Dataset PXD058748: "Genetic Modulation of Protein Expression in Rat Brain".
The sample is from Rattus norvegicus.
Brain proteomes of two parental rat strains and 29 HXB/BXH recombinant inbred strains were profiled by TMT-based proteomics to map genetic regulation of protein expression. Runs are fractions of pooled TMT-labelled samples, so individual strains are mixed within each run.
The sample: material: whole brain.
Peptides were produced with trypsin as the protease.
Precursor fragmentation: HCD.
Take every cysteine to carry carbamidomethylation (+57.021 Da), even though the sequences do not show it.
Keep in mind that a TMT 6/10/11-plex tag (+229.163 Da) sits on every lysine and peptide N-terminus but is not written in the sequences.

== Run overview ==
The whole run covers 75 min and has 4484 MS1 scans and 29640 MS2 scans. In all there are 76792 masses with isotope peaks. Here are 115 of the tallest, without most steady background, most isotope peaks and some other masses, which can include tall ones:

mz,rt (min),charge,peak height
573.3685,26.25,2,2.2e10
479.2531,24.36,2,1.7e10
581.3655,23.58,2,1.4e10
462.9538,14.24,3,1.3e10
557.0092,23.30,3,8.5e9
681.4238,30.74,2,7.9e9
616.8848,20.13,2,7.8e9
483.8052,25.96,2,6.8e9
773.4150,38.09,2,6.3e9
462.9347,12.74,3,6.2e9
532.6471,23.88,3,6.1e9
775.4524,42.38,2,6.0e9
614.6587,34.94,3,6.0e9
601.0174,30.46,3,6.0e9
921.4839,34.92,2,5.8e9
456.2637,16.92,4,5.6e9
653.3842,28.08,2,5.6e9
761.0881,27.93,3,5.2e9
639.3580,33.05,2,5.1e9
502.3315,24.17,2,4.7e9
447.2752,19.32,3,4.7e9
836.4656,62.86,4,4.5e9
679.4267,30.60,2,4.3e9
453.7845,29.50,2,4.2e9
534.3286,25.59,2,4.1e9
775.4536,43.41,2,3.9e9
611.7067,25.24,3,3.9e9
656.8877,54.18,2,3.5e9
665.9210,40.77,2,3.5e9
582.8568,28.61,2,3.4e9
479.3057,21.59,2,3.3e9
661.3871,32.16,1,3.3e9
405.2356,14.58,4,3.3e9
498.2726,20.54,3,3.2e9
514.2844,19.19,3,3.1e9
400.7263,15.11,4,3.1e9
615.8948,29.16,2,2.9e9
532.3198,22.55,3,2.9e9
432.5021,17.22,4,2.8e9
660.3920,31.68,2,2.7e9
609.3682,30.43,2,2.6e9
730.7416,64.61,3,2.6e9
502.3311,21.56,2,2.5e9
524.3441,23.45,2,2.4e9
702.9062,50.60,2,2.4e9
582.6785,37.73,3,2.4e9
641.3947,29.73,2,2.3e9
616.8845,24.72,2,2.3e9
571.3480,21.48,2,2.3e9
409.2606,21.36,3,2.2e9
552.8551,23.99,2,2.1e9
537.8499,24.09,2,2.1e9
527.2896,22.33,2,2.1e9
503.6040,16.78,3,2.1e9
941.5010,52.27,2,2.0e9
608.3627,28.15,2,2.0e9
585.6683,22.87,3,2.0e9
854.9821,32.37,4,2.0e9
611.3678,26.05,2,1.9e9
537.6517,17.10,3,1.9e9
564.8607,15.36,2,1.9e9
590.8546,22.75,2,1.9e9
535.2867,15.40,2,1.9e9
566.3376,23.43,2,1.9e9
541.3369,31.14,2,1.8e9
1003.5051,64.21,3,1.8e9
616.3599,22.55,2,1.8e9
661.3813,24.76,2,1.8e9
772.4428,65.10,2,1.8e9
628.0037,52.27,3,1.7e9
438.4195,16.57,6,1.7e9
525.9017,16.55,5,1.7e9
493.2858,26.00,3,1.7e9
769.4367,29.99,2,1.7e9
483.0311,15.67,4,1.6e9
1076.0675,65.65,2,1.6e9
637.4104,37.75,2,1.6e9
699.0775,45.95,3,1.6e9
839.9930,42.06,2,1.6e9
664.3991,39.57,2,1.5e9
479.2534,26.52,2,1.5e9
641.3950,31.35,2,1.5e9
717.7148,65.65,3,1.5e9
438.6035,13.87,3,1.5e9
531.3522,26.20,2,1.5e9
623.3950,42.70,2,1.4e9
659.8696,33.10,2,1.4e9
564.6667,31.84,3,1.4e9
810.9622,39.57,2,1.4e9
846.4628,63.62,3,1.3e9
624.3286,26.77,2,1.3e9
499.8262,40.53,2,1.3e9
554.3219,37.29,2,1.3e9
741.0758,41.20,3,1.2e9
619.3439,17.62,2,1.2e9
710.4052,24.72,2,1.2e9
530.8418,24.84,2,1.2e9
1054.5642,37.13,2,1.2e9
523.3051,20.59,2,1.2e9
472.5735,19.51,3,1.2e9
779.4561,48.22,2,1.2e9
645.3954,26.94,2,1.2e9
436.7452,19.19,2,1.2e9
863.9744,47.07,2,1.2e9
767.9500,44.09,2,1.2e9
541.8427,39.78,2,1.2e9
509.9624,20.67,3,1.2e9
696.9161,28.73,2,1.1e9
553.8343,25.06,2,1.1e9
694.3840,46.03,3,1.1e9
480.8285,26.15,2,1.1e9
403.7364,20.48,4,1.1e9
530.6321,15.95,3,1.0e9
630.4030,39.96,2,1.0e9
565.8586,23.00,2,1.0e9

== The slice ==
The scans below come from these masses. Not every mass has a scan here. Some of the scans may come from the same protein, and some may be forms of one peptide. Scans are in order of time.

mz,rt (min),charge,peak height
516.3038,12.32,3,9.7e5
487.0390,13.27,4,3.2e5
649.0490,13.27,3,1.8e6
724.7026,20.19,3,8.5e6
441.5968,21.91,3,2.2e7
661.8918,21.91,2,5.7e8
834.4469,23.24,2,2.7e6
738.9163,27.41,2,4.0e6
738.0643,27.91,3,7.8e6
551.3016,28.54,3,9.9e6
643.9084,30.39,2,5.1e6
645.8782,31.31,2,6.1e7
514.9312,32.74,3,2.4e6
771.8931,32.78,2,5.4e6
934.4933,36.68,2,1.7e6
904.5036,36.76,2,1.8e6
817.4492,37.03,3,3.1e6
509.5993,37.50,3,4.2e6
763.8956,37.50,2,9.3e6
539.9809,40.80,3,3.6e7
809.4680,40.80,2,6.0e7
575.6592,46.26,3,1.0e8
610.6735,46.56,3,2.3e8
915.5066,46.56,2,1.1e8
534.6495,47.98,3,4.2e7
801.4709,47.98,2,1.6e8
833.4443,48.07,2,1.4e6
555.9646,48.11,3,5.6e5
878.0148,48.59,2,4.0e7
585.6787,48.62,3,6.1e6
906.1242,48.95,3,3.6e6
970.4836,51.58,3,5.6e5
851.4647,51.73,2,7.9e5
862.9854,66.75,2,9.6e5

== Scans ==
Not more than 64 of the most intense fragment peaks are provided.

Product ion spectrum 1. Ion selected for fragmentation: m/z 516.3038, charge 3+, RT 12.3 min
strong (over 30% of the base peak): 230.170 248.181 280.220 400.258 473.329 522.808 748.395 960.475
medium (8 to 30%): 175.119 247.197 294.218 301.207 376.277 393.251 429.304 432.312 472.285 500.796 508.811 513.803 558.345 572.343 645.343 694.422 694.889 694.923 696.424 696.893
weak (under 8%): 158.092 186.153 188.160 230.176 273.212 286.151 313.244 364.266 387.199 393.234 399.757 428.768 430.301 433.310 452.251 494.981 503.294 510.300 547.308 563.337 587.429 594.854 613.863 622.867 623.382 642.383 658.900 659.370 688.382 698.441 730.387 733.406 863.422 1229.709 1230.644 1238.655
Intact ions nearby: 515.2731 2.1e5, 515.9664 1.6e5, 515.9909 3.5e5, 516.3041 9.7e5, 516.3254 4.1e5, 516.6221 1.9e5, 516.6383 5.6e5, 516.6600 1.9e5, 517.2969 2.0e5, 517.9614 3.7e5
ID: KPDGSTVTQR
Chance of being right: 0.99
Also possible: n/a
Marked peaks:
- y(1)-NH3, 158.09
- y(1), 175.12
- cleaved tag, 230.17
- y(2)-NH3, 286.15
- b(1)(2+), 294.22
- y(3)-NH3, 387.20
- b(3)(2+), 400.26
- b(4)(2+), 428.77
- b(5)(2+), 472.29
- y(4), 503.29
- precursor-H2O(3+), 510.30
- b(6)-H2O(2+), 513.80
- b(6)(2+), 522.81
- b(7)-H2O(2+), 563.34
- b(7)(2+), 572.34
- b(1), 587.43
- b(8)-H2O(2+), 613.86
- b(8)(2+), 622.87
- y(7)-H2O, 730.39
- y(7), 748.40
- y(8), 863.42
- y(9), 960.48

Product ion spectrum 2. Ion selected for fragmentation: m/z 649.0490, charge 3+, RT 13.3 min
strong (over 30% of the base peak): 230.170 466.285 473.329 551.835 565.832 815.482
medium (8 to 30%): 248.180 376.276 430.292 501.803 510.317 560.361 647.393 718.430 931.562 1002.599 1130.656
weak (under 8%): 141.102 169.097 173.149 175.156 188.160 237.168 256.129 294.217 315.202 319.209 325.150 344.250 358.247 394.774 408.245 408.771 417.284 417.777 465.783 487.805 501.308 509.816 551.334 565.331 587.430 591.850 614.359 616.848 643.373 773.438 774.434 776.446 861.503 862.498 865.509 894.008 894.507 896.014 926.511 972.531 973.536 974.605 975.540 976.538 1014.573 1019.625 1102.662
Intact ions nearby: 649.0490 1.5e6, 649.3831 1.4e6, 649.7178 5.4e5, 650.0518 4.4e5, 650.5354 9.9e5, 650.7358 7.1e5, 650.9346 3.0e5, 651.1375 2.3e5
ID: KQTDAQPASSPK
Chance of being right: 0.99
Also possible: n/a
Marked peaks:
- internal PA-CO, 141.10
- internal PA, 169.10
- cleaved tag, 230.17
- y(2)(2+), 237.17
- internal PAS, 256.13
- b(1)(2+), 294.22
- b(2)(2+), 358.25
- y(1), 376.28
- y(6)(2+), 408.25
- b(3)(2+), 408.77
- b(4)(2+), 466.29
- y(2), 473.33
- b(5)(2+), 501.80
- y(3), 560.36
- b(6)(2+), 565.83
- b(1), 587.43
- b(7)(2+), 614.36
- precursor-NH3(3+), 643.37
- y(4), 647.39
- y(5), 718.43
- y(6), 815.48
- y(7)-NH3, 926.51
- b(4), 931.56
- a(5), 974.61
- b(5), 1002.60
- y(8), 1014.57
- a(6), 1102.66
- b(6), 1130.66

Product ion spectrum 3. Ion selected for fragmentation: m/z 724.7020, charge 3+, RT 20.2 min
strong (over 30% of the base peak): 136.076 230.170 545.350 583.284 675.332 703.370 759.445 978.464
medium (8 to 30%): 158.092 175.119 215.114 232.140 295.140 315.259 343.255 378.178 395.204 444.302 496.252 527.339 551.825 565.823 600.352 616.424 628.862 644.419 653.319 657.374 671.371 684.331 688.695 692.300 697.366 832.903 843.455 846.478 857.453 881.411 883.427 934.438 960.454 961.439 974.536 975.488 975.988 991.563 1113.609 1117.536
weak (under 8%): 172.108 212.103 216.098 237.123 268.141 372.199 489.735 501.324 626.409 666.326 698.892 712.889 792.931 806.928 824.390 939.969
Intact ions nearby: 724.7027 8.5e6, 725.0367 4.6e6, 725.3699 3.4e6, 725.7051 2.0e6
ID: LTTVDSQRPGGM(+15.99)TSTYGR
Chance of being right: 0.99
Also possible: n/a
Marked peaks:
- imm(Y), 136.08
- y(1)-NH3, 158.09
- y(1), 175.12
- internal PGG, 212.10
- y(2)-NH3, 215.11
- internal SQ, 216.10
- cleaved tag, 230.17
- y(2), 232.14
- a(1), 315.26
- b(1), 343.26
- internal SQR, 372.20
- y(3)-NH3, 378.18
- y(3), 395.20
- b(2), 444.30
- y(4), 496.25
- b(3)-H2O, 527.34
- b(3), 545.35
- b(8)(2+), 565.82
- y(5), 583.28
- a(4), 616.42
- b(4)-H2O, 626.41
- b(4), 644.42
- y(6)-H2O, 666.33
- b(11)(2+), 671.37
- y(6), 684.33
- precursor-CH4SO(3+), 703.37
- b(5), 759.45
- y(8)-CH4SO, 824.39
- b(6), 846.48
- y(9)-CH4SO, 881.41
- b(7), 974.54
- y(10)-CH4SO, 978.46
- b(8)-NH3, 1113.61

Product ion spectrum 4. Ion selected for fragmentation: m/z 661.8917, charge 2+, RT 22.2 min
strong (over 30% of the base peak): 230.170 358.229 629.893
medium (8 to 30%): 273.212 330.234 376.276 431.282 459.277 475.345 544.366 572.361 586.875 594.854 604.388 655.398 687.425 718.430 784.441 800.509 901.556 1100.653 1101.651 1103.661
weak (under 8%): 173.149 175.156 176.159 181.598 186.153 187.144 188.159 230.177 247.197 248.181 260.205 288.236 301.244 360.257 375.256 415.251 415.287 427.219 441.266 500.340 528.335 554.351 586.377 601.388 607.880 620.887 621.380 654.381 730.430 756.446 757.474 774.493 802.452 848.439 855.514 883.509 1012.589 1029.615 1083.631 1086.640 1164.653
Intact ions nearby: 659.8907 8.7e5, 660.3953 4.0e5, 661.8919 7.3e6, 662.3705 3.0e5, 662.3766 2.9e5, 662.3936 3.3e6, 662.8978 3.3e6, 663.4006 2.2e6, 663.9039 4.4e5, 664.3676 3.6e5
ID: QTLM(+15.99)EVK
Chance of being right: 0.99
Also possible: n/a
Marked peaks:
- cleaved tag, 230.17
- a(1), 330.23
- b(1), 358.23
- y(1), 376.28
- a(2), 431.28
- b(2)-H2O, 441.27
- b(2), 459.28
- y(2), 475.35
- a(3), 544.37
- b(3)-H2O, 554.35
- b(3), 572.36
- y(3)-H2O, 586.38
- y(3), 604.39
- precursor-CH4SO(2+), 629.89
- b(4)-CH4SO, 655.40
- y(4)-CH4SO, 687.43
- b(5)-CH4SO, 784.44
- y(5)-CH4SO, 800.51
- b(5), 848.44
- b(6)-CH4SO, 883.51
- y(6)-CH4SO, 901.56

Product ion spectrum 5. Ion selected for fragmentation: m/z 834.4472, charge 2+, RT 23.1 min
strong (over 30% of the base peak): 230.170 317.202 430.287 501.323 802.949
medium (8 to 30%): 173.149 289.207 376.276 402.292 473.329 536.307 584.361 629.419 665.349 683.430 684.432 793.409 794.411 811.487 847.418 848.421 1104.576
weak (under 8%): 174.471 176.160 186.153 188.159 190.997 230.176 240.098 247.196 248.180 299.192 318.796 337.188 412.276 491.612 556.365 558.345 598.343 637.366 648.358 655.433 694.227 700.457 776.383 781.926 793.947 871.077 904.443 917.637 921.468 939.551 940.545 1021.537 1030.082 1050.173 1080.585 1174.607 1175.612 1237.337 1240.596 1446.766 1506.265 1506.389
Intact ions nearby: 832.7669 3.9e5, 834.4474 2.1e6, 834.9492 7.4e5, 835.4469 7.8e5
ID: SLAM(+15.99)VQQECK
Chance of being right: 0.99
Also possible: n/a
Marked peaks:
- cleaved tag, 230.17
- a(1), 289.21
- b(1), 317.20
- y(1), 376.28
- a(2), 402.29
- b(2)-H2O, 412.28
- b(2), 430.29
- a(3), 473.33
- b(3), 501.32
- y(2), 536.31
- b(4)-CH4SO, 584.36
- b(4), 648.36
- y(3), 665.35
- b(5)-CH4SO, 683.43
- y(4)-NH3, 776.38
- y(4), 793.41
- b(6)-CH4SO, 811.49
- y(5)-NH3, 904.44
- y(5), 921.47
- b(7)-CH4SO, 939.55
- y(8)-CH4SO, 1174.61

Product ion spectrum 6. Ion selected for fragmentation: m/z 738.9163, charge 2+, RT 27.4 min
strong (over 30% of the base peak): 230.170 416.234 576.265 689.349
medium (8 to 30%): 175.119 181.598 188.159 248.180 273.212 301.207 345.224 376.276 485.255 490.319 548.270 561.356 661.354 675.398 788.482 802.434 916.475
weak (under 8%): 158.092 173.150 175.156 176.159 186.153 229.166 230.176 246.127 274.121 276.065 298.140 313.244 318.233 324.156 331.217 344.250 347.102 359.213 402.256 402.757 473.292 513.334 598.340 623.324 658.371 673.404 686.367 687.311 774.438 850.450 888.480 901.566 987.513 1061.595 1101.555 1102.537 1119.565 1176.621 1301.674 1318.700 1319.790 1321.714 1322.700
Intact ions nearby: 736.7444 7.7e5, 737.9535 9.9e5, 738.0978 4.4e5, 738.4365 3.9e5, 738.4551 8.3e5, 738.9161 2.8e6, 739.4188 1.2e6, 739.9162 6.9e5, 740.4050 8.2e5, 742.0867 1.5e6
ID: ADCIINANK
Chance of being right: 0.99
Also possible: n/a
Marked peaks:
- cleaved tag, 230.17
- internal CI-CO, 246.13
- a(1), 273.21
- internal CI, 274.12
- internal DC, 276.07
- b(1), 301.21
- y(1), 376.28
- b(2), 416.23
- y(2)-NH3, 473.29
- y(2), 490.32
- a(3), 548.27
- y(3), 561.36
- b(3), 576.27
- y(4)-NH3, 658.37
- a(4), 661.35
- y(4), 675.40
- b(4), 689.35
- a(5), 774.44
- y(5), 788.48
- b(5), 802.43
- a(6), 888.48
- y(6), 901.57
- b(6), 916.48
- b(7), 987.51
- y(7), 1061.60
- b(8), 1101.56
- y(8), 1176.62

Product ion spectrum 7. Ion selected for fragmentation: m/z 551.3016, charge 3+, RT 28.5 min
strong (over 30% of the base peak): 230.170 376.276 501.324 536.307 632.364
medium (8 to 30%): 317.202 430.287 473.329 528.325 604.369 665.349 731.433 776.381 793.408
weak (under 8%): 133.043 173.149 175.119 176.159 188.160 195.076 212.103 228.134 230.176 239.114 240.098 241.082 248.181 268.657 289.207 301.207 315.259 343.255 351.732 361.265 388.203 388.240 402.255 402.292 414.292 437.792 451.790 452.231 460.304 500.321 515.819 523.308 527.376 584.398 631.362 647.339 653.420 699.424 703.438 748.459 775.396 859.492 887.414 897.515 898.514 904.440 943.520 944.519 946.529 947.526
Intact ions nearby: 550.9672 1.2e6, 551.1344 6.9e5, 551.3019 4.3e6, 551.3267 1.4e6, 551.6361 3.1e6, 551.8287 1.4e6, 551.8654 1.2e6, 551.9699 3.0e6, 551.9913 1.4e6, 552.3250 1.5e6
Against scan 5, the neutral mass is about 16.00 Da lighter. The peaks in common include scan 5's b(1), b(2), b(3), y(1), y(2), y(3) and y(4). Shifted by that mass: scan 5's b(4) to 632.36.
ID: SLAMVQQECK
Chance of being right: 0.99
Also possible: n/a
Marked peaks:
- imm(C(cam)), 133.04
- internal VQ, 228.13
- cleaved tag, 230.17
- y(2)(2+), 268.66
- a(1), 289.21
- b(1), 317.20
- y(1), 376.28
- y(4)-H2O(2+), 388.20
- a(2), 402.29
- b(2), 430.29
- y(5)-H2O(2+), 452.23
- a(3), 473.33
- b(3), 501.32
- y(2), 536.31
- a(4), 604.37
- b(4), 632.36
- y(3)-H2O, 647.34
- y(3), 665.35
- a(5), 703.44
- b(5), 731.43
- y(4)-H2O, 775.40
- y(4)-NH3, 776.38
- y(4), 793.41
- b(6), 859.49
- y(5)-NH3, 904.44

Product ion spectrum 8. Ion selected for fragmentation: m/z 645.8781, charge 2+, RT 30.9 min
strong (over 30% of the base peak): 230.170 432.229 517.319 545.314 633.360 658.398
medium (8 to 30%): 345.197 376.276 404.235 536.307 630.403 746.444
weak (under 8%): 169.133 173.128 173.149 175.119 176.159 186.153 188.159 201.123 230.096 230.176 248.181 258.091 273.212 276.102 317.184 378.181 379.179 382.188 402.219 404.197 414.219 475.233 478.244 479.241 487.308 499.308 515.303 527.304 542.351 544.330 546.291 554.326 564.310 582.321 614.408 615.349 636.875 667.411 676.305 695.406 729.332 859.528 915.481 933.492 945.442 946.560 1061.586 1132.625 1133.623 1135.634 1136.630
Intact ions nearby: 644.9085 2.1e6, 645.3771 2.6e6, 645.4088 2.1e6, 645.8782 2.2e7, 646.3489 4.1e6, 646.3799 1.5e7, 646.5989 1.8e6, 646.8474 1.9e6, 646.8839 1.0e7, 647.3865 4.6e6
ID: DSLIPCK
Chance of being right: 0.99
Also possible: n/a
Marked peaks:
- internal SL-CO, 173.13
- internal SL, 201.12
- internal PC-CO, 230.10
- cleaved tag, 230.17
- internal PC, 258.09
- b(1), 345.20
- y(1), 376.28
- a(2), 404.24
- b(2)-H2O, 414.22
- b(2), 432.23
- a(3), 517.32
- b(3)-H2O, 527.30
- y(2), 536.31
- b(3), 545.31
- y(3)-H2O, 615.35
- a(4), 630.40
- y(3), 633.36
- precursor-H2O(2+), 636.88
- b(4), 658.40
- y(4), 746.44
- y(5), 859.53
- b(6), 915.48
- y(6), 946.56

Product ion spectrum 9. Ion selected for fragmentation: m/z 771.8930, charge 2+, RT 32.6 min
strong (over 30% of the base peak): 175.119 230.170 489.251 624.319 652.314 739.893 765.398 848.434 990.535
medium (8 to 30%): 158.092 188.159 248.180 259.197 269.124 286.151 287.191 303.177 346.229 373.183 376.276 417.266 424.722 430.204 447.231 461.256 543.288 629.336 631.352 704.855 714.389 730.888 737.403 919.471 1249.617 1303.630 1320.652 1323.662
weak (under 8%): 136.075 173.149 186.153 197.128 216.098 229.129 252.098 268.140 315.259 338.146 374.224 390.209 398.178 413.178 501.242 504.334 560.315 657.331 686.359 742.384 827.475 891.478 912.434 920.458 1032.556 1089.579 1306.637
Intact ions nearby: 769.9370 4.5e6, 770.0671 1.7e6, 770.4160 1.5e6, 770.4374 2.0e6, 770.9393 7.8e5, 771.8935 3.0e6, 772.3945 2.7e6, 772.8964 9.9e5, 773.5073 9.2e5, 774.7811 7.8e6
ID: GSDYLM(+15.99)ALGSQR
Chance of being right: 0.99
Also possible: n/a
Marked peaks:
- imm(Y), 136.08
- y(1)-NH3, 158.09
- y(1), 175.12
- cleaved tag, 230.17
- a(1), 259.20
- y(2)-NH3, 286.15
- b(1), 287.19
- y(2), 303.18
- a(2), 346.23
- y(3)-NH3, 373.18
- b(2), 374.22
- y(3), 390.21
- y(4)-NH3, 430.20
- y(4), 447.23
- a(3), 461.26
- b(3), 489.25
- y(5)-NH3, 543.29
- y(5), 560.32
- a(4), 624.32
- y(6), 631.35
- b(4), 652.31
- y(7)-CH4SO, 714.39
- a(5), 737.40
- precursor-CH4SO(2+), 739.89
- b(5), 765.40
- y(8)-CH4SO, 827.48
- b(6)-CH4SO, 848.43
- y(8), 891.48
- b(6), 912.43
- b(7)-CH4SO, 919.47
- y(9)-CH4SO, 990.54
- b(8)-CH4SO, 1032.56
- b(9)-CH4SO, 1089.58

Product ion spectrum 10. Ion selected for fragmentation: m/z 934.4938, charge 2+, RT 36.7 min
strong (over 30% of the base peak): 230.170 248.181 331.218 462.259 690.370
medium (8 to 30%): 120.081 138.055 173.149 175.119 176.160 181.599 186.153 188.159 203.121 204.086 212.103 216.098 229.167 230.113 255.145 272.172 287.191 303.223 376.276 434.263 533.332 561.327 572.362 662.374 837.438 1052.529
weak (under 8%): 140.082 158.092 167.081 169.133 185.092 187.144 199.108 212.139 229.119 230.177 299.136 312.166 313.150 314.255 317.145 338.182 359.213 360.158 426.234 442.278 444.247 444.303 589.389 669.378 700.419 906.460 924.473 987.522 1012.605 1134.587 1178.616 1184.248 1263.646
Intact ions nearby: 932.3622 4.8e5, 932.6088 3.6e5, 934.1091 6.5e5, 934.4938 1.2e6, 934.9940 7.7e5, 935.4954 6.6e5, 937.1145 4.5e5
ID: TMVEFSQTQTLTPR
Chance of being right: 0.99
Also possible: n/a
Marked peaks:
- imm(F), 120.08
- y(1)-NH3, 158.09
- y(1), 175.12
- internal TP, 199.11
- internal QT-H2O, 212.10
- internal SQ, 216.10
- internal VE, 229.12
- internal QT, 230.11
- cleaved tag, 230.17
- y(2)-NH3, 255.15
- y(2), 272.17
- internal SQT-H2O, 299.14
- a(1), 303.22
- internal SQT, 317.15
- b(1), 331.22
- internal MVE, 360.16
- a(2), 434.26
- b(2)-H2O, 444.25
- b(2), 462.26
- a(3), 533.33
- b(3), 561.33
- a(4), 662.37
- b(4), 690.37
- b(5), 837.44
- b(6)-H2O, 906.46
- b(6), 924.47
- b(7), 1052.53
- y(10), 1178.62

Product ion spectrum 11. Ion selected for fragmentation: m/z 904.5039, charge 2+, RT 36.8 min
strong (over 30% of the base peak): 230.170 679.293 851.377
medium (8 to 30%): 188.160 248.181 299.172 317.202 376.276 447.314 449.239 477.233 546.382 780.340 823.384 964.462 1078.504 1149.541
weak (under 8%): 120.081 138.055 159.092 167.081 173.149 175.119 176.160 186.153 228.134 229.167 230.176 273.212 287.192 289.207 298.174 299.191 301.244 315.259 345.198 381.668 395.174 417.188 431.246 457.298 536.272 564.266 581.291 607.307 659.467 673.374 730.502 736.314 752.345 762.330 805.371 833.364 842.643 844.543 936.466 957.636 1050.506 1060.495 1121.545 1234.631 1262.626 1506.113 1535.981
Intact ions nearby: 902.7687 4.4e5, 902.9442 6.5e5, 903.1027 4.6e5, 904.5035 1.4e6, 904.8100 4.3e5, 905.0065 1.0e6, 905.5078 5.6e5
ID: SCSDTALNAIVAK
Chance of being right: 0.99
Also possible: n/a
Marked peaks:
- internal LN, 228.13
- cleaved tag, 230.17
- a(1), 289.21
- internal ALN, 299.17
- b(1), 317.20
- y(1), 376.28
- y(2), 447.31
- a(2), 449.24
- b(2), 477.23
- a(3), 536.27
- y(3), 546.38
- b(3), 564.27
- y(4), 659.47
- b(4), 679.29
- y(5), 730.50
- a(5), 752.35
- b(5)-H2O, 762.33
- b(5), 780.34
- a(6), 823.38
- b(6)-H2O, 833.36
- y(6), 844.54
- b(6), 851.38
- a(7), 936.47
- y(7), 957.64
- b(7), 964.46
- a(8), 1050.51
- b(8)-H2O, 1060.50
- b(8), 1078.50
- a(9), 1121.55
- b(9), 1149.54
- a(10), 1234.63
- b(10), 1262.63

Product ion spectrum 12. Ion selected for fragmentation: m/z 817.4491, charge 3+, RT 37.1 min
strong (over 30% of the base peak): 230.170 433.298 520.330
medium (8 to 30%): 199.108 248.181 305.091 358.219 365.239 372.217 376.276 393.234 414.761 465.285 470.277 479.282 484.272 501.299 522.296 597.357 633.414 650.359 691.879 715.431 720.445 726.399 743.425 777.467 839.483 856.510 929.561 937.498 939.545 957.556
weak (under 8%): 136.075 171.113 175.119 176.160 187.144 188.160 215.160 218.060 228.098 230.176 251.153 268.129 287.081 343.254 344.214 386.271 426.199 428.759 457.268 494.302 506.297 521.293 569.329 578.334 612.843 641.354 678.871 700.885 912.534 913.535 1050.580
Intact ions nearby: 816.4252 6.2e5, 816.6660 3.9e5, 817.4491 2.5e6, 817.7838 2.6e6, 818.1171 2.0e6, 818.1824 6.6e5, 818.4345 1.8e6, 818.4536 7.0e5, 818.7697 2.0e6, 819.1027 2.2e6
ID: RDLELTPTSGTLCGSLSGK
Chance of being right: 0.99
Also possible: n/a
Marked peaks:
- internal TP-CO, 171.11
- internal TP, 199.11
- internal CG, 218.06
- cleaved tag, 230.17
- b(2)(2+), 251.15
- internal CGS-H2O, 287.08
- internal CGS, 305.09
- b(4)(2+), 372.22
- y(1), 376.28
- b(1), 386.27
- b(5)(2+), 428.76
- y(2), 433.30
- internal LELT, 457.27
- b(6)-H2O(2+), 470.28
- b(6)(2+), 479.28
- b(2)-NH3, 484.27
- b(2), 501.30
- y(3), 520.33
- b(8)-H2O(2+), 569.33
- b(8)(2+), 578.33
- b(3)-NH3, 597.36
- b(9)-H2O(2+), 612.84
- y(4), 633.41
- b(10)-H2O(2+), 641.35
- b(10)(2+), 650.36
- b(11)-H2O(2+), 691.88
- b(11)(2+), 700.89
- a(4), 715.43
- y(5), 720.45
- b(4)-NH3, 726.40
- b(4), 743.43
- y(6), 777.47
- b(5)-NH3, 839.48
- b(5), 856.51
- a(6), 929.56
- y(7), 937.50
- b(6)-H2O, 939.55
- b(6), 957.56
- y(8), 1050.58

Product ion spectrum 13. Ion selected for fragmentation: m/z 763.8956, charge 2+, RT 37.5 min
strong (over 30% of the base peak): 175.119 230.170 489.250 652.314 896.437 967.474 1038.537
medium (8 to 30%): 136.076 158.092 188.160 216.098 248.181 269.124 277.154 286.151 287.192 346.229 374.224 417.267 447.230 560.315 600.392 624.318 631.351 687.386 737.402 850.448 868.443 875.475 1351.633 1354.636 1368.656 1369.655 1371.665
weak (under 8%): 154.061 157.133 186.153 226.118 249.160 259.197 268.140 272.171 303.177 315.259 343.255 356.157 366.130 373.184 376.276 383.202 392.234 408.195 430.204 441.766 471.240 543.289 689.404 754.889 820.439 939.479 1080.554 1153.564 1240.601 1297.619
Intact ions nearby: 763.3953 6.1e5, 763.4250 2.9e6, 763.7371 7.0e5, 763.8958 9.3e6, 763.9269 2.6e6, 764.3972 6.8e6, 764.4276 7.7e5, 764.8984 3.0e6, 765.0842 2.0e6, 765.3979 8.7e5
Against scan 9, the neutral mass is about 15.99 Da lighter. Recurring here: scan 9's b(2), b(3), b(4), y(1), y(2), y(4), y(5) and y(6). Moved by the same mass: scan 9's b(6) to 896.44, y(8) to 875.48.
ID: GSDYLMALGSQR
Chance of being right: 0.99
Also possible: n/a
Marked peaks:
- imm(Y), 136.08
- y(1)-NH3, 158.09
- y(1), 175.12
- internal SQ, 216.10
- cleaved tag, 230.17
- internal YL-CO, 249.16
- a(1), 259.20
- internal YL, 277.15
- y(2)-NH3, 286.15
- b(1), 287.19
- y(2), 303.18
- a(2), 346.23
- internal SDY, 366.13
- y(3)-NH3, 373.18
- b(2), 374.22
- internal YLM, 408.20
- y(4)-NH3, 430.20
- y(4), 447.23
- b(3)-H2O, 471.24
- b(3), 489.25
- y(5)-NH3, 543.29
- y(5), 560.32
- a(4), 624.32
- y(6), 631.35
- b(4), 652.31
- precursor-H2O(2+), 754.89
- a(6), 868.44
- y(8), 875.48
- b(6), 896.44
- a(7), 939.48
- b(7), 967.47
- y(9), 1038.54
- b(8), 1080.55
- y(10), 1153.56
- y(11), 1240.60

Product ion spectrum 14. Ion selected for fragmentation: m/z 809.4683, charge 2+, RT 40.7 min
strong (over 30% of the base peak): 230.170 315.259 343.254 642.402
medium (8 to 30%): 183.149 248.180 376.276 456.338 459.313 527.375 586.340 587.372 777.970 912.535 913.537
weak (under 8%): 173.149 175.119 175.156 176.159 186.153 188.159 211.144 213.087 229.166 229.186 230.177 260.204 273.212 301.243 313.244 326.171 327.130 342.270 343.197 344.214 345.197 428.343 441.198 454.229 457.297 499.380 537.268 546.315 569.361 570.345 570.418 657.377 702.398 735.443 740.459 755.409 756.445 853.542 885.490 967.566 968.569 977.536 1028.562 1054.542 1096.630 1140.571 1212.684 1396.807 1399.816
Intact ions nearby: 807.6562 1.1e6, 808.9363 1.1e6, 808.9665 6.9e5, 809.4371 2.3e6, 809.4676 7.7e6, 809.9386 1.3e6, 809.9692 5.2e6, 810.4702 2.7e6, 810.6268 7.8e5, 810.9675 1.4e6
ID: ILADPLDQM(+15.99)K
Chance of being right: 0.99
Also possible: n/a
Marked peaks:
- cleaved tag, 230.17
- a(1), 315.26
- internal DPL, 326.17
- b(1), 343.25
- y(1), 376.28
- a(2), 428.34
- internal DPLD, 441.20
- internal PLDQ, 454.23
- b(2), 456.34
- y(2)-CH4SO, 459.31
- a(3), 499.38
- b(3), 527.38
- y(3)-CH4SO, 587.37
- b(4), 642.40
- y(4)-CH4SO, 702.40
- y(6)-CH4SO, 912.54
- b(7), 967.57

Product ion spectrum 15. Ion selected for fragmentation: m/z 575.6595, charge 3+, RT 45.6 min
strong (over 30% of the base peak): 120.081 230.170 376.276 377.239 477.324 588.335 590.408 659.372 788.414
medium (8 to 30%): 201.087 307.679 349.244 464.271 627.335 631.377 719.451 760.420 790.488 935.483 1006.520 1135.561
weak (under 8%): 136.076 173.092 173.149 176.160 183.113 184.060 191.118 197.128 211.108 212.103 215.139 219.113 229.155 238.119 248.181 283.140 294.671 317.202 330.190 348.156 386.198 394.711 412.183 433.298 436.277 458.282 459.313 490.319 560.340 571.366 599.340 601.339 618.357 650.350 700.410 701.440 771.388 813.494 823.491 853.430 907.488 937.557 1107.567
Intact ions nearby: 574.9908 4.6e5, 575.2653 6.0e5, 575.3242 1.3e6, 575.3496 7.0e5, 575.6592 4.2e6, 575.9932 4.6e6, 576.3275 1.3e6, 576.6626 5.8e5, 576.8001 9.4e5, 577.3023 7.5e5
ID: FPNAEFAEITK
Chance of being right: 0.99
Also possible: n/a
Marked peaks:
- imm(F), 120.08
- internal AE-CO, 173.09
- internal FA-CO, 191.12
- internal IT-H2O, 197.13
- internal AE, 201.09
- internal PN, 212.10
- internal IT, 215.14
- internal FA, 219.11
- cleaved tag, 230.17
- internal PNA, 283.14
- internal AEF, 348.16
- a(1), 349.24
- y(1), 376.28
- b(1), 377.24
- internal PNAE, 412.18
- y(2)-H2O, 459.31
- y(2), 477.32
- a(3), 560.34
- b(3), 588.34
- y(3), 590.41
- a(4), 631.38
- b(4), 659.37
- y(4)-H2O, 701.44
- y(4), 719.45
- a(5), 760.42
- b(5)-NH3, 771.39
- b(5), 788.41
- y(5), 790.49
- a(6), 907.49
- b(6), 935.48
- y(6), 937.56
- b(7), 1006.52
- a(8), 1107.57
- b(8), 1135.56

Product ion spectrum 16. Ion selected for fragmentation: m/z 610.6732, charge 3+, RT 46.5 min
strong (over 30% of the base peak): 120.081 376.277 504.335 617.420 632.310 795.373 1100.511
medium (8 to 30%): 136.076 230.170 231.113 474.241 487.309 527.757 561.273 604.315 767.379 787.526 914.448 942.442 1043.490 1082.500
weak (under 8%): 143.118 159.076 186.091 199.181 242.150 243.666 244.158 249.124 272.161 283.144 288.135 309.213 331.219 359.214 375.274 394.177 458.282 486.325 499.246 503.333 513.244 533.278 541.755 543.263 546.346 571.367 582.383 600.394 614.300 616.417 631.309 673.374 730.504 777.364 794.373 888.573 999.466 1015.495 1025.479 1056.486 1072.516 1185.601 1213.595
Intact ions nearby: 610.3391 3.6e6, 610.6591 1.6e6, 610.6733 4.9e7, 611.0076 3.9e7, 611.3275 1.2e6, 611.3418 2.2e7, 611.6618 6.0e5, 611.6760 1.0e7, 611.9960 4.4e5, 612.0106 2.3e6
ID: EDSAYFTGILQK
Chance of being right: 0.99
Also possible: n/a
Marked peaks:
- imm(F), 120.08
- imm(Y), 136.08
- internal SA, 159.08
- cleaved tag, 230.17
- internal FT-H2O, 231.11
- internal LQ, 242.15
- y(2)-NH3(2+), 244.16
- internal FT, 249.12
- internal TGI, 272.16
- y(3)(2+), 309.21
- a(1), 331.22
- b(1), 359.21
- y(1), 376.28
- b(2), 474.24
- y(2)-H2O, 486.33
- y(2)-NH3, 487.31
- y(2), 504.34
- a(3), 533.28
- b(3)-H2O, 543.26
- b(3), 561.27
- y(3)-NH3, 600.39
- a(4), 604.32
- b(4)-H2O, 614.30
- y(3), 617.42
- b(4), 632.31
- y(4), 730.50
- a(5), 767.38
- b(5)-H2O, 777.36
- y(5), 787.53
- b(5), 795.37
- y(6), 888.57
- a(6), 914.45
- b(6), 942.44
- a(7), 1015.50
- b(7)-H2O, 1025.48
- b(7), 1043.49
- a(8), 1072.52
- b(8)-H2O, 1082.50
- b(8), 1100.51
- a(9), 1185.60
- b(9), 1213.60

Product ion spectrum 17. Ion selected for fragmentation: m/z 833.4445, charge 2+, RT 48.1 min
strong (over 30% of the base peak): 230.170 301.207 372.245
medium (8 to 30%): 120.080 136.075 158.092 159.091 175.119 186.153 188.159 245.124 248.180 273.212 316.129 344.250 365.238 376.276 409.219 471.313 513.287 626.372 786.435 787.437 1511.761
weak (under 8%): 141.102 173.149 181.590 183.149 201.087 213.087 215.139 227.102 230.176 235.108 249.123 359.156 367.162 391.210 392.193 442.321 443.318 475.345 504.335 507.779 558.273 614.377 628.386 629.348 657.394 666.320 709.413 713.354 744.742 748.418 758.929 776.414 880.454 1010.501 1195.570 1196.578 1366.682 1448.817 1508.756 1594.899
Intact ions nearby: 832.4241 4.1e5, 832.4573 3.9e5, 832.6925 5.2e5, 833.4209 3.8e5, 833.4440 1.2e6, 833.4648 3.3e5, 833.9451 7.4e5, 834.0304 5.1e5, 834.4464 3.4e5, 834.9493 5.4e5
ID: AAVWEITGAEFSR
Chance of being right: 0.99
Also possible: n/a
Marked peaks:
- imm(F), 120.08
- y(1)-NH3, 158.09
- imm(W), 159.09
- y(1), 175.12
- cleaved tag, 230.17
- y(2)-NH3, 245.12
- a(1), 273.21
- b(1), 301.21
- a(2), 344.25
- internal TGAE, 359.16
- b(2), 372.25
- y(3)-H2O, 391.21
- y(3)-NH3, 392.19
- y(3), 409.22
- a(3), 443.32
- b(3), 471.31
- b(4), 657.39
- y(6), 666.32
- b(5), 786.44
- y(8), 880.45
- y(10), 1195.57

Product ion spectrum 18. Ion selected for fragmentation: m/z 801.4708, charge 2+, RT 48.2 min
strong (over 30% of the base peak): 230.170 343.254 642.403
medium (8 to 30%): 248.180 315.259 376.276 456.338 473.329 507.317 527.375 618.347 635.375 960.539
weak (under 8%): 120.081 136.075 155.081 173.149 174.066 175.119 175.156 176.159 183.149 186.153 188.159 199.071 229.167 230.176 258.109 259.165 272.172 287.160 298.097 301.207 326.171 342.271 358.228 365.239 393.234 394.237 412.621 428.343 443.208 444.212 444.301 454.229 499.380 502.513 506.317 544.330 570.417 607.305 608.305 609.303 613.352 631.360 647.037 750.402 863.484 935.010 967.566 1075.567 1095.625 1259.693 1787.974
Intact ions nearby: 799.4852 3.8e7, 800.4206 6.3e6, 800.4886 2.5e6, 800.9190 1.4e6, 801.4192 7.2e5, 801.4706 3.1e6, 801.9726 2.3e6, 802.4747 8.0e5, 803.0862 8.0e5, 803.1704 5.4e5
Compared with scan 14, this peptide measures about 15.99 Da lighter. The peaks in common include that scan's b(1), b(2), b(3), b(4), b(7) and y(1).
ID: ILADPLDQMK
Chance of being right: 0.99
Also possible: n/a
Marked peaks:
- cleaved tag, 230.17
- a(1), 315.26
- internal DPL, 326.17
- b(1), 343.25
- y(1), 376.28
- a(2), 428.34
- internal PLDQ, 454.23
- b(2), 456.34
- a(3), 499.38
- y(2), 507.32
- b(3), 527.38
- y(3)-NH3, 618.35
- y(3), 635.38
- b(4), 642.40
- y(4), 750.40
- y(5), 863.48
- y(6), 960.54
- b(7), 967.57
- y(7), 1075.57
- b(8), 1095.63
- y(9), 1259.69

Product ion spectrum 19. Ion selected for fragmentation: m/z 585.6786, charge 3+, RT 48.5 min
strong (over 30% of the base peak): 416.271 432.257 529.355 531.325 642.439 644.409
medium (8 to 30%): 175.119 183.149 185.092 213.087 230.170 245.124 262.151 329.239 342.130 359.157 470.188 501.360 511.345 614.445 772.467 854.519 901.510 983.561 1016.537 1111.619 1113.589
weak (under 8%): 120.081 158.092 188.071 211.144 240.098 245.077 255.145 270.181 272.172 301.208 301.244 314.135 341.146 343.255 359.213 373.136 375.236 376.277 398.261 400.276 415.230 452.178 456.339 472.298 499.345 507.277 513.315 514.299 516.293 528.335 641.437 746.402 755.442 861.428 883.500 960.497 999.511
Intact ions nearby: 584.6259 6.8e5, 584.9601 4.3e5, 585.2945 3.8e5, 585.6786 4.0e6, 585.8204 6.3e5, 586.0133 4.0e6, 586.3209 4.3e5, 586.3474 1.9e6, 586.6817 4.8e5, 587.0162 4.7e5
ID: VSLLPDEQIVGISR
Chance of being right: 0.99
Also possible: n/a
Marked peaks:
- y(1)-NH3, 158.09
- y(1), 175.12
- internal LP-CO, 183.15
- internal PD-CO, 185.09
- internal LP, 211.14
- internal PD, 213.09
- cleaved tag, 230.17
- internal DE, 245.08
- y(2)-NH3, 245.12
- y(2), 262.15
- internal IVG, 270.18
- a(1), 301.24
- b(1), 329.24
- internal PDE, 342.13
- internal DEQ, 373.14
- y(3), 375.24
- b(2)-H2O, 398.26
- y(4)-NH3, 415.23
- b(2), 416.27
- y(4), 432.26
- internal PDEQ, 470.19
- a(3), 501.36
- b(3)-H2O, 511.35
- y(5)-H2O, 513.32
- y(5)-NH3, 514.30
- b(3), 529.36
- y(5), 531.33
- a(4), 614.45
- b(4), 642.44
- y(6), 644.41
- y(7)-NH3, 755.44
- y(7), 772.47
- b(6), 854.52
- y(8)-H2O, 883.50
- y(8), 901.51
- b(7), 983.56
- y(9)-NH3, 999.51
- y(9), 1016.54
- b(8), 1111.62
- y(10), 1113.59

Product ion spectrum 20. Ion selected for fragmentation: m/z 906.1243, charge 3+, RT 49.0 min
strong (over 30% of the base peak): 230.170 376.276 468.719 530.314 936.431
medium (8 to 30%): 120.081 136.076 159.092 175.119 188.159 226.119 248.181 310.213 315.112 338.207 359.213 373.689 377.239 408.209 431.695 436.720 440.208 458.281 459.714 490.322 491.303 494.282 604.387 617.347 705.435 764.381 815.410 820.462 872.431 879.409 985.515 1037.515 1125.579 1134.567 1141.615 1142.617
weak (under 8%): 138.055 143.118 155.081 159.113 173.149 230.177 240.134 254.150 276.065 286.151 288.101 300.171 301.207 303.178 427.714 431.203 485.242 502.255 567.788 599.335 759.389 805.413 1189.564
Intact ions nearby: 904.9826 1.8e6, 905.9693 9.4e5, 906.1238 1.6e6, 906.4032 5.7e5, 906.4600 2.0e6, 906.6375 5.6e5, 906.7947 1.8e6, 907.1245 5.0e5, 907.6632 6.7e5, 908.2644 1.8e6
ID: SVNSM(+15.99)DGLASVLYPGCDTLDK
Chance of being right: 0.99
Also possible: n/a
Marked peaks:
- imm(Y), 136.08
- cleaved tag, 230.17
- internal PGC, 315.11
- y(1), 376.28
- y(2), 491.30
- b(3), 530.31
- y(8)(2+), 567.79
- b(4)-H2O, 599.34
- y(3), 604.39
- b(4), 617.35
- y(4), 705.44
- b(5), 764.38
- b(6)-CH4SO, 815.41
- y(5), 820.46
- b(7)-CH4SO, 872.43
- b(6), 879.41
- b(7), 936.43
- b(8)-CH4SO, 985.52
- y(7), 1037.52
- y(8), 1134.57
- b(10)-H2O, 1189.56

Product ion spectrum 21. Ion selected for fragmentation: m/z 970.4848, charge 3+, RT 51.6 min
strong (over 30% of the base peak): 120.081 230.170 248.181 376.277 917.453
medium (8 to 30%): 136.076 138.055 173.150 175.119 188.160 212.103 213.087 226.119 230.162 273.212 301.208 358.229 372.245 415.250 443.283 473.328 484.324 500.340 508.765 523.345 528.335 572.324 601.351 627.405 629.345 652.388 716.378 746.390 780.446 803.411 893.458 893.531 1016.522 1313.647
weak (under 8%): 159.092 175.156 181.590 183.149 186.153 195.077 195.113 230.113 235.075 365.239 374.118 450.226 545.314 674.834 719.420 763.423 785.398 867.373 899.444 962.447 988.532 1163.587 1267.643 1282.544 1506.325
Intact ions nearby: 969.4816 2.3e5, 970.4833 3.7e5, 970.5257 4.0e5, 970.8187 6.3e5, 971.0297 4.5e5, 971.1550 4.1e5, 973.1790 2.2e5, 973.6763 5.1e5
ID: AAAEGSSNVFSM(+15.99)FDQTQIQEFK
Chance of being right: 0.99
Also possible: n/a
Marked peaks:
- imm(F), 120.08
- cleaved tag, 230.17
- a(1), 273.21
- b(1), 301.21
- b(2), 372.25
- y(1), 376.28
- b(3), 443.28
- y(2), 523.35
- b(4), 572.32
- a(5), 601.35
- b(5), 629.35
- y(3), 652.39
- b(6), 716.38
- y(4)-NH3, 763.42
- y(4), 780.45
- b(7)-H2O, 785.40
- b(7), 803.41
- y(5), 893.53
- b(8)-H2O, 899.44
- b(8), 917.45
- a(9), 988.53
- b(9), 1016.52
- b(10), 1163.59

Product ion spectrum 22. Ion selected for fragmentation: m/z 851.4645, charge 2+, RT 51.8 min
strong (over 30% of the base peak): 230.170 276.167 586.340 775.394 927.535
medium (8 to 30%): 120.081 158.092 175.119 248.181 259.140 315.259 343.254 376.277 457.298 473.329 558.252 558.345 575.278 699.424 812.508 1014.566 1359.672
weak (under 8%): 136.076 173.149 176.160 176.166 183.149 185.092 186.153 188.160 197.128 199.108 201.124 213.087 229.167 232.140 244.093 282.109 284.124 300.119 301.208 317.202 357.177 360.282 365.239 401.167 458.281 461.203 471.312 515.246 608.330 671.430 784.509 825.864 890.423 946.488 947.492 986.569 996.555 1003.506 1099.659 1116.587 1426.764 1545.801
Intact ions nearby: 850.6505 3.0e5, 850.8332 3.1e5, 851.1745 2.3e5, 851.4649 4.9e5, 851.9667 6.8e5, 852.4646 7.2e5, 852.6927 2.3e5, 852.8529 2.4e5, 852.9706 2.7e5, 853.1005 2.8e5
ID: INELLDSLPSDTR
Chance of being right: 0.99
Also possible: n/a
Marked peaks:
- y(1)-NH3, 158.09
- y(1), 175.12
- internal PS, 185.09
- internal SL, 201.12
- cleaved tag, 230.17
- internal NE, 244.09
- y(2)-NH3, 259.14
- y(2), 276.17
- internal PSD-H2O, 282.11
- internal PSD, 300.12
- a(1), 315.26
- b(1), 343.25
- internal NEL, 357.18
- internal PSDT, 401.17
- b(2), 457.30
- y(4)-NH3, 461.20
- y(5)-NH3, 558.25
- a(3), 558.35
- y(5), 575.28
- b(3), 586.34
- a(4), 671.43
- b(4), 699.42
- y(7), 775.39
- a(5), 784.51
- b(5), 812.51
- y(8), 890.42
- b(6), 927.54
- a(7), 986.57
- b(7)-H2O, 996.56
- y(9), 1003.51
- b(7), 1014.57
- y(10), 1116.59
- y(12), 1359.67
- b(11), 1426.76

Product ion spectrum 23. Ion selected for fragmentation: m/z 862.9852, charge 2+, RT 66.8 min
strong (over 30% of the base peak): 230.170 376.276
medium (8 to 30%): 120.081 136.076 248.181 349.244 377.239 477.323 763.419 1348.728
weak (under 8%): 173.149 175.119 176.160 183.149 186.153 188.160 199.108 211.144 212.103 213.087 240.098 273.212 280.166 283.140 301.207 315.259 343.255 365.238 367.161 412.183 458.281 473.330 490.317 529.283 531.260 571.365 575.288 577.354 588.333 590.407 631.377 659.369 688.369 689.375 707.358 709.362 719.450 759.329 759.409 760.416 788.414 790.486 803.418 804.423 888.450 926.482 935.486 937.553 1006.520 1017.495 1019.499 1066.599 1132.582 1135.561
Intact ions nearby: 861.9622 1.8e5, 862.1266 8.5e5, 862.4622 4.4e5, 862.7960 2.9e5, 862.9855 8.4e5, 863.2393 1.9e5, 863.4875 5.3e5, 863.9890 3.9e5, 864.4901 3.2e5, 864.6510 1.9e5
Same neutral mass as scan 15, in a different charge state, but 21 min later. Recurring here: that scan's b(7), b(8), y(1), y(2), y(3), y(4), y(5) and y(6).
ID: FPNAEFAEITK
Chance of being right: 0.99
Also possible: n/a
Marked peaks:
- imm(F), 120.08
- cleaved tag, 230.17
- internal PNA, 283.14
- a(1), 349.24
- y(1), 376.28
- b(1), 377.24
- internal PNAE, 412.18
- y(2), 477.32
- b(3), 588.33
- y(3), 590.41
- a(4), 631.38
- b(4), 659.37
- y(4), 719.45
- a(5), 760.42
- b(5), 788.41
- y(5), 790.49
- b(6), 935.49
- y(6), 937.55
- b(7), 1006.52
- y(7), 1066.60
- b(8), 1135.56
- y(10), 1348.73

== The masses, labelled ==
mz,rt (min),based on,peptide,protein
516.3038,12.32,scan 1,KPDGSTVTQR,Pdxk
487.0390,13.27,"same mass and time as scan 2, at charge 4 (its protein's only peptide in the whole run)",KQTDAQPASSPK,Grip1 (rests on one peptide)
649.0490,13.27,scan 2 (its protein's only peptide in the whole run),KQTDAQPASSPK,Grip1 (rests on one peptide)
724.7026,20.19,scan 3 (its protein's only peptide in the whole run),LTTVDSQRPGGM(+15.99)TSTYGR,Supt5h (rests on one peptide)
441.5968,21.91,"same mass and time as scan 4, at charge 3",QTLM(+15.99)EVK,Hk1
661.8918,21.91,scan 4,QTLM(+15.99)EVK,Hk1
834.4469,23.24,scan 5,SLAM(+15.99)VQQECK,Afm
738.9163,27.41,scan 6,ADCIINANK,Afm
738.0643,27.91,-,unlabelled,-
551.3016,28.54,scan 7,SLAMVQQECK,Afm
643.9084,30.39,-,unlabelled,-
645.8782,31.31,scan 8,DSLIPCK,Mpp2
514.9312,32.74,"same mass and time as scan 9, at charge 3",GSDYLM(+15.99)ALGSQR,Pdxk
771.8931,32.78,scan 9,GSDYLM(+15.99)ALGSQR,Pdxk
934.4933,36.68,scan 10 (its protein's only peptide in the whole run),TMVEFSQTQTLTPR,Ttc38 (rests on one peptide)
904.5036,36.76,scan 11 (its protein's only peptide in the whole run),SCSDTALNAIVAK,Cdr2l (rests on one peptide)
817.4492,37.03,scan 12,RDLELTPTSGTLCGSLSGK,Mpp2
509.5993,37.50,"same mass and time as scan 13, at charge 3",GSDYLMALGSQR,Pdxk
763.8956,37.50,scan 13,GSDYLMALGSQR,Pdxk
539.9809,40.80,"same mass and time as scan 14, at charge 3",ILADPLDQM(+15.99)K,Rtn1
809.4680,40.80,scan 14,ILADPLDQM(+15.99)K,Rtn1
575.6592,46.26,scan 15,FPNAEFAEITK,Alb
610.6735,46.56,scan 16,EDSAYFTGILQK,Rtn1
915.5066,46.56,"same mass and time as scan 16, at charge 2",EDSAYFTGILQK,Rtn1
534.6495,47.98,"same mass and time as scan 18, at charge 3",ILADPLDQMK,Rtn1
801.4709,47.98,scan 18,ILADPLDQMK,Rtn1
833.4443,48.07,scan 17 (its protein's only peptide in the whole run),AAVWEITGAEFSR,Lig3 (rests on one peptide)
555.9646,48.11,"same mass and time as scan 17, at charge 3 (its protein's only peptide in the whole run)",AAVWEITGAEFSR,Lig3 (rests on one peptide)
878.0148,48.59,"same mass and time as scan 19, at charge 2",VSLLPDEQIVGISR,Syt12
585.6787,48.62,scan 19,VSLLPDEQIVGISR,Syt12
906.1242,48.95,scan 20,SVNSM(+15.99)DGLASVLYPGCDTLDK,Acsl3
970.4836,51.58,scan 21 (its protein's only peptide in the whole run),AAAEGSSNVFSM(+15.99)FDQTQIQEFK,Myl11 (rests on one peptide)
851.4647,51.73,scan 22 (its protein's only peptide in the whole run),INELLDSLPSDTR,Serping1 (rests on one peptide)
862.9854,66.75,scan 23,FPNAEFAEITK,Alb

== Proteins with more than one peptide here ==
- Scans 1, 9 and 13: 2 peptides of Pyridoxal kinase (Pdxk, O35331). These scans cover residues 195-206 and 209-218 of its 312 residues.
- Scans 5, 6 and 7: 2 peptides of Afamin (Afm, P36953). These scans cover residues 311-319 and 408-417 of its 608 residues.
- Scans 8 and 12: 2 peptides of MAGUK p55 subfamily member 2 (Mpp2, D3ZAA9). These scans cover residues 241-247 and 298-316 of its 552 residues.
- Scans 14, 16 and 18: 2 peptides of Reticulon-1 (Rtn1, Q64548). These scans cover residues 116-127 and 179-188 of its 777 residues.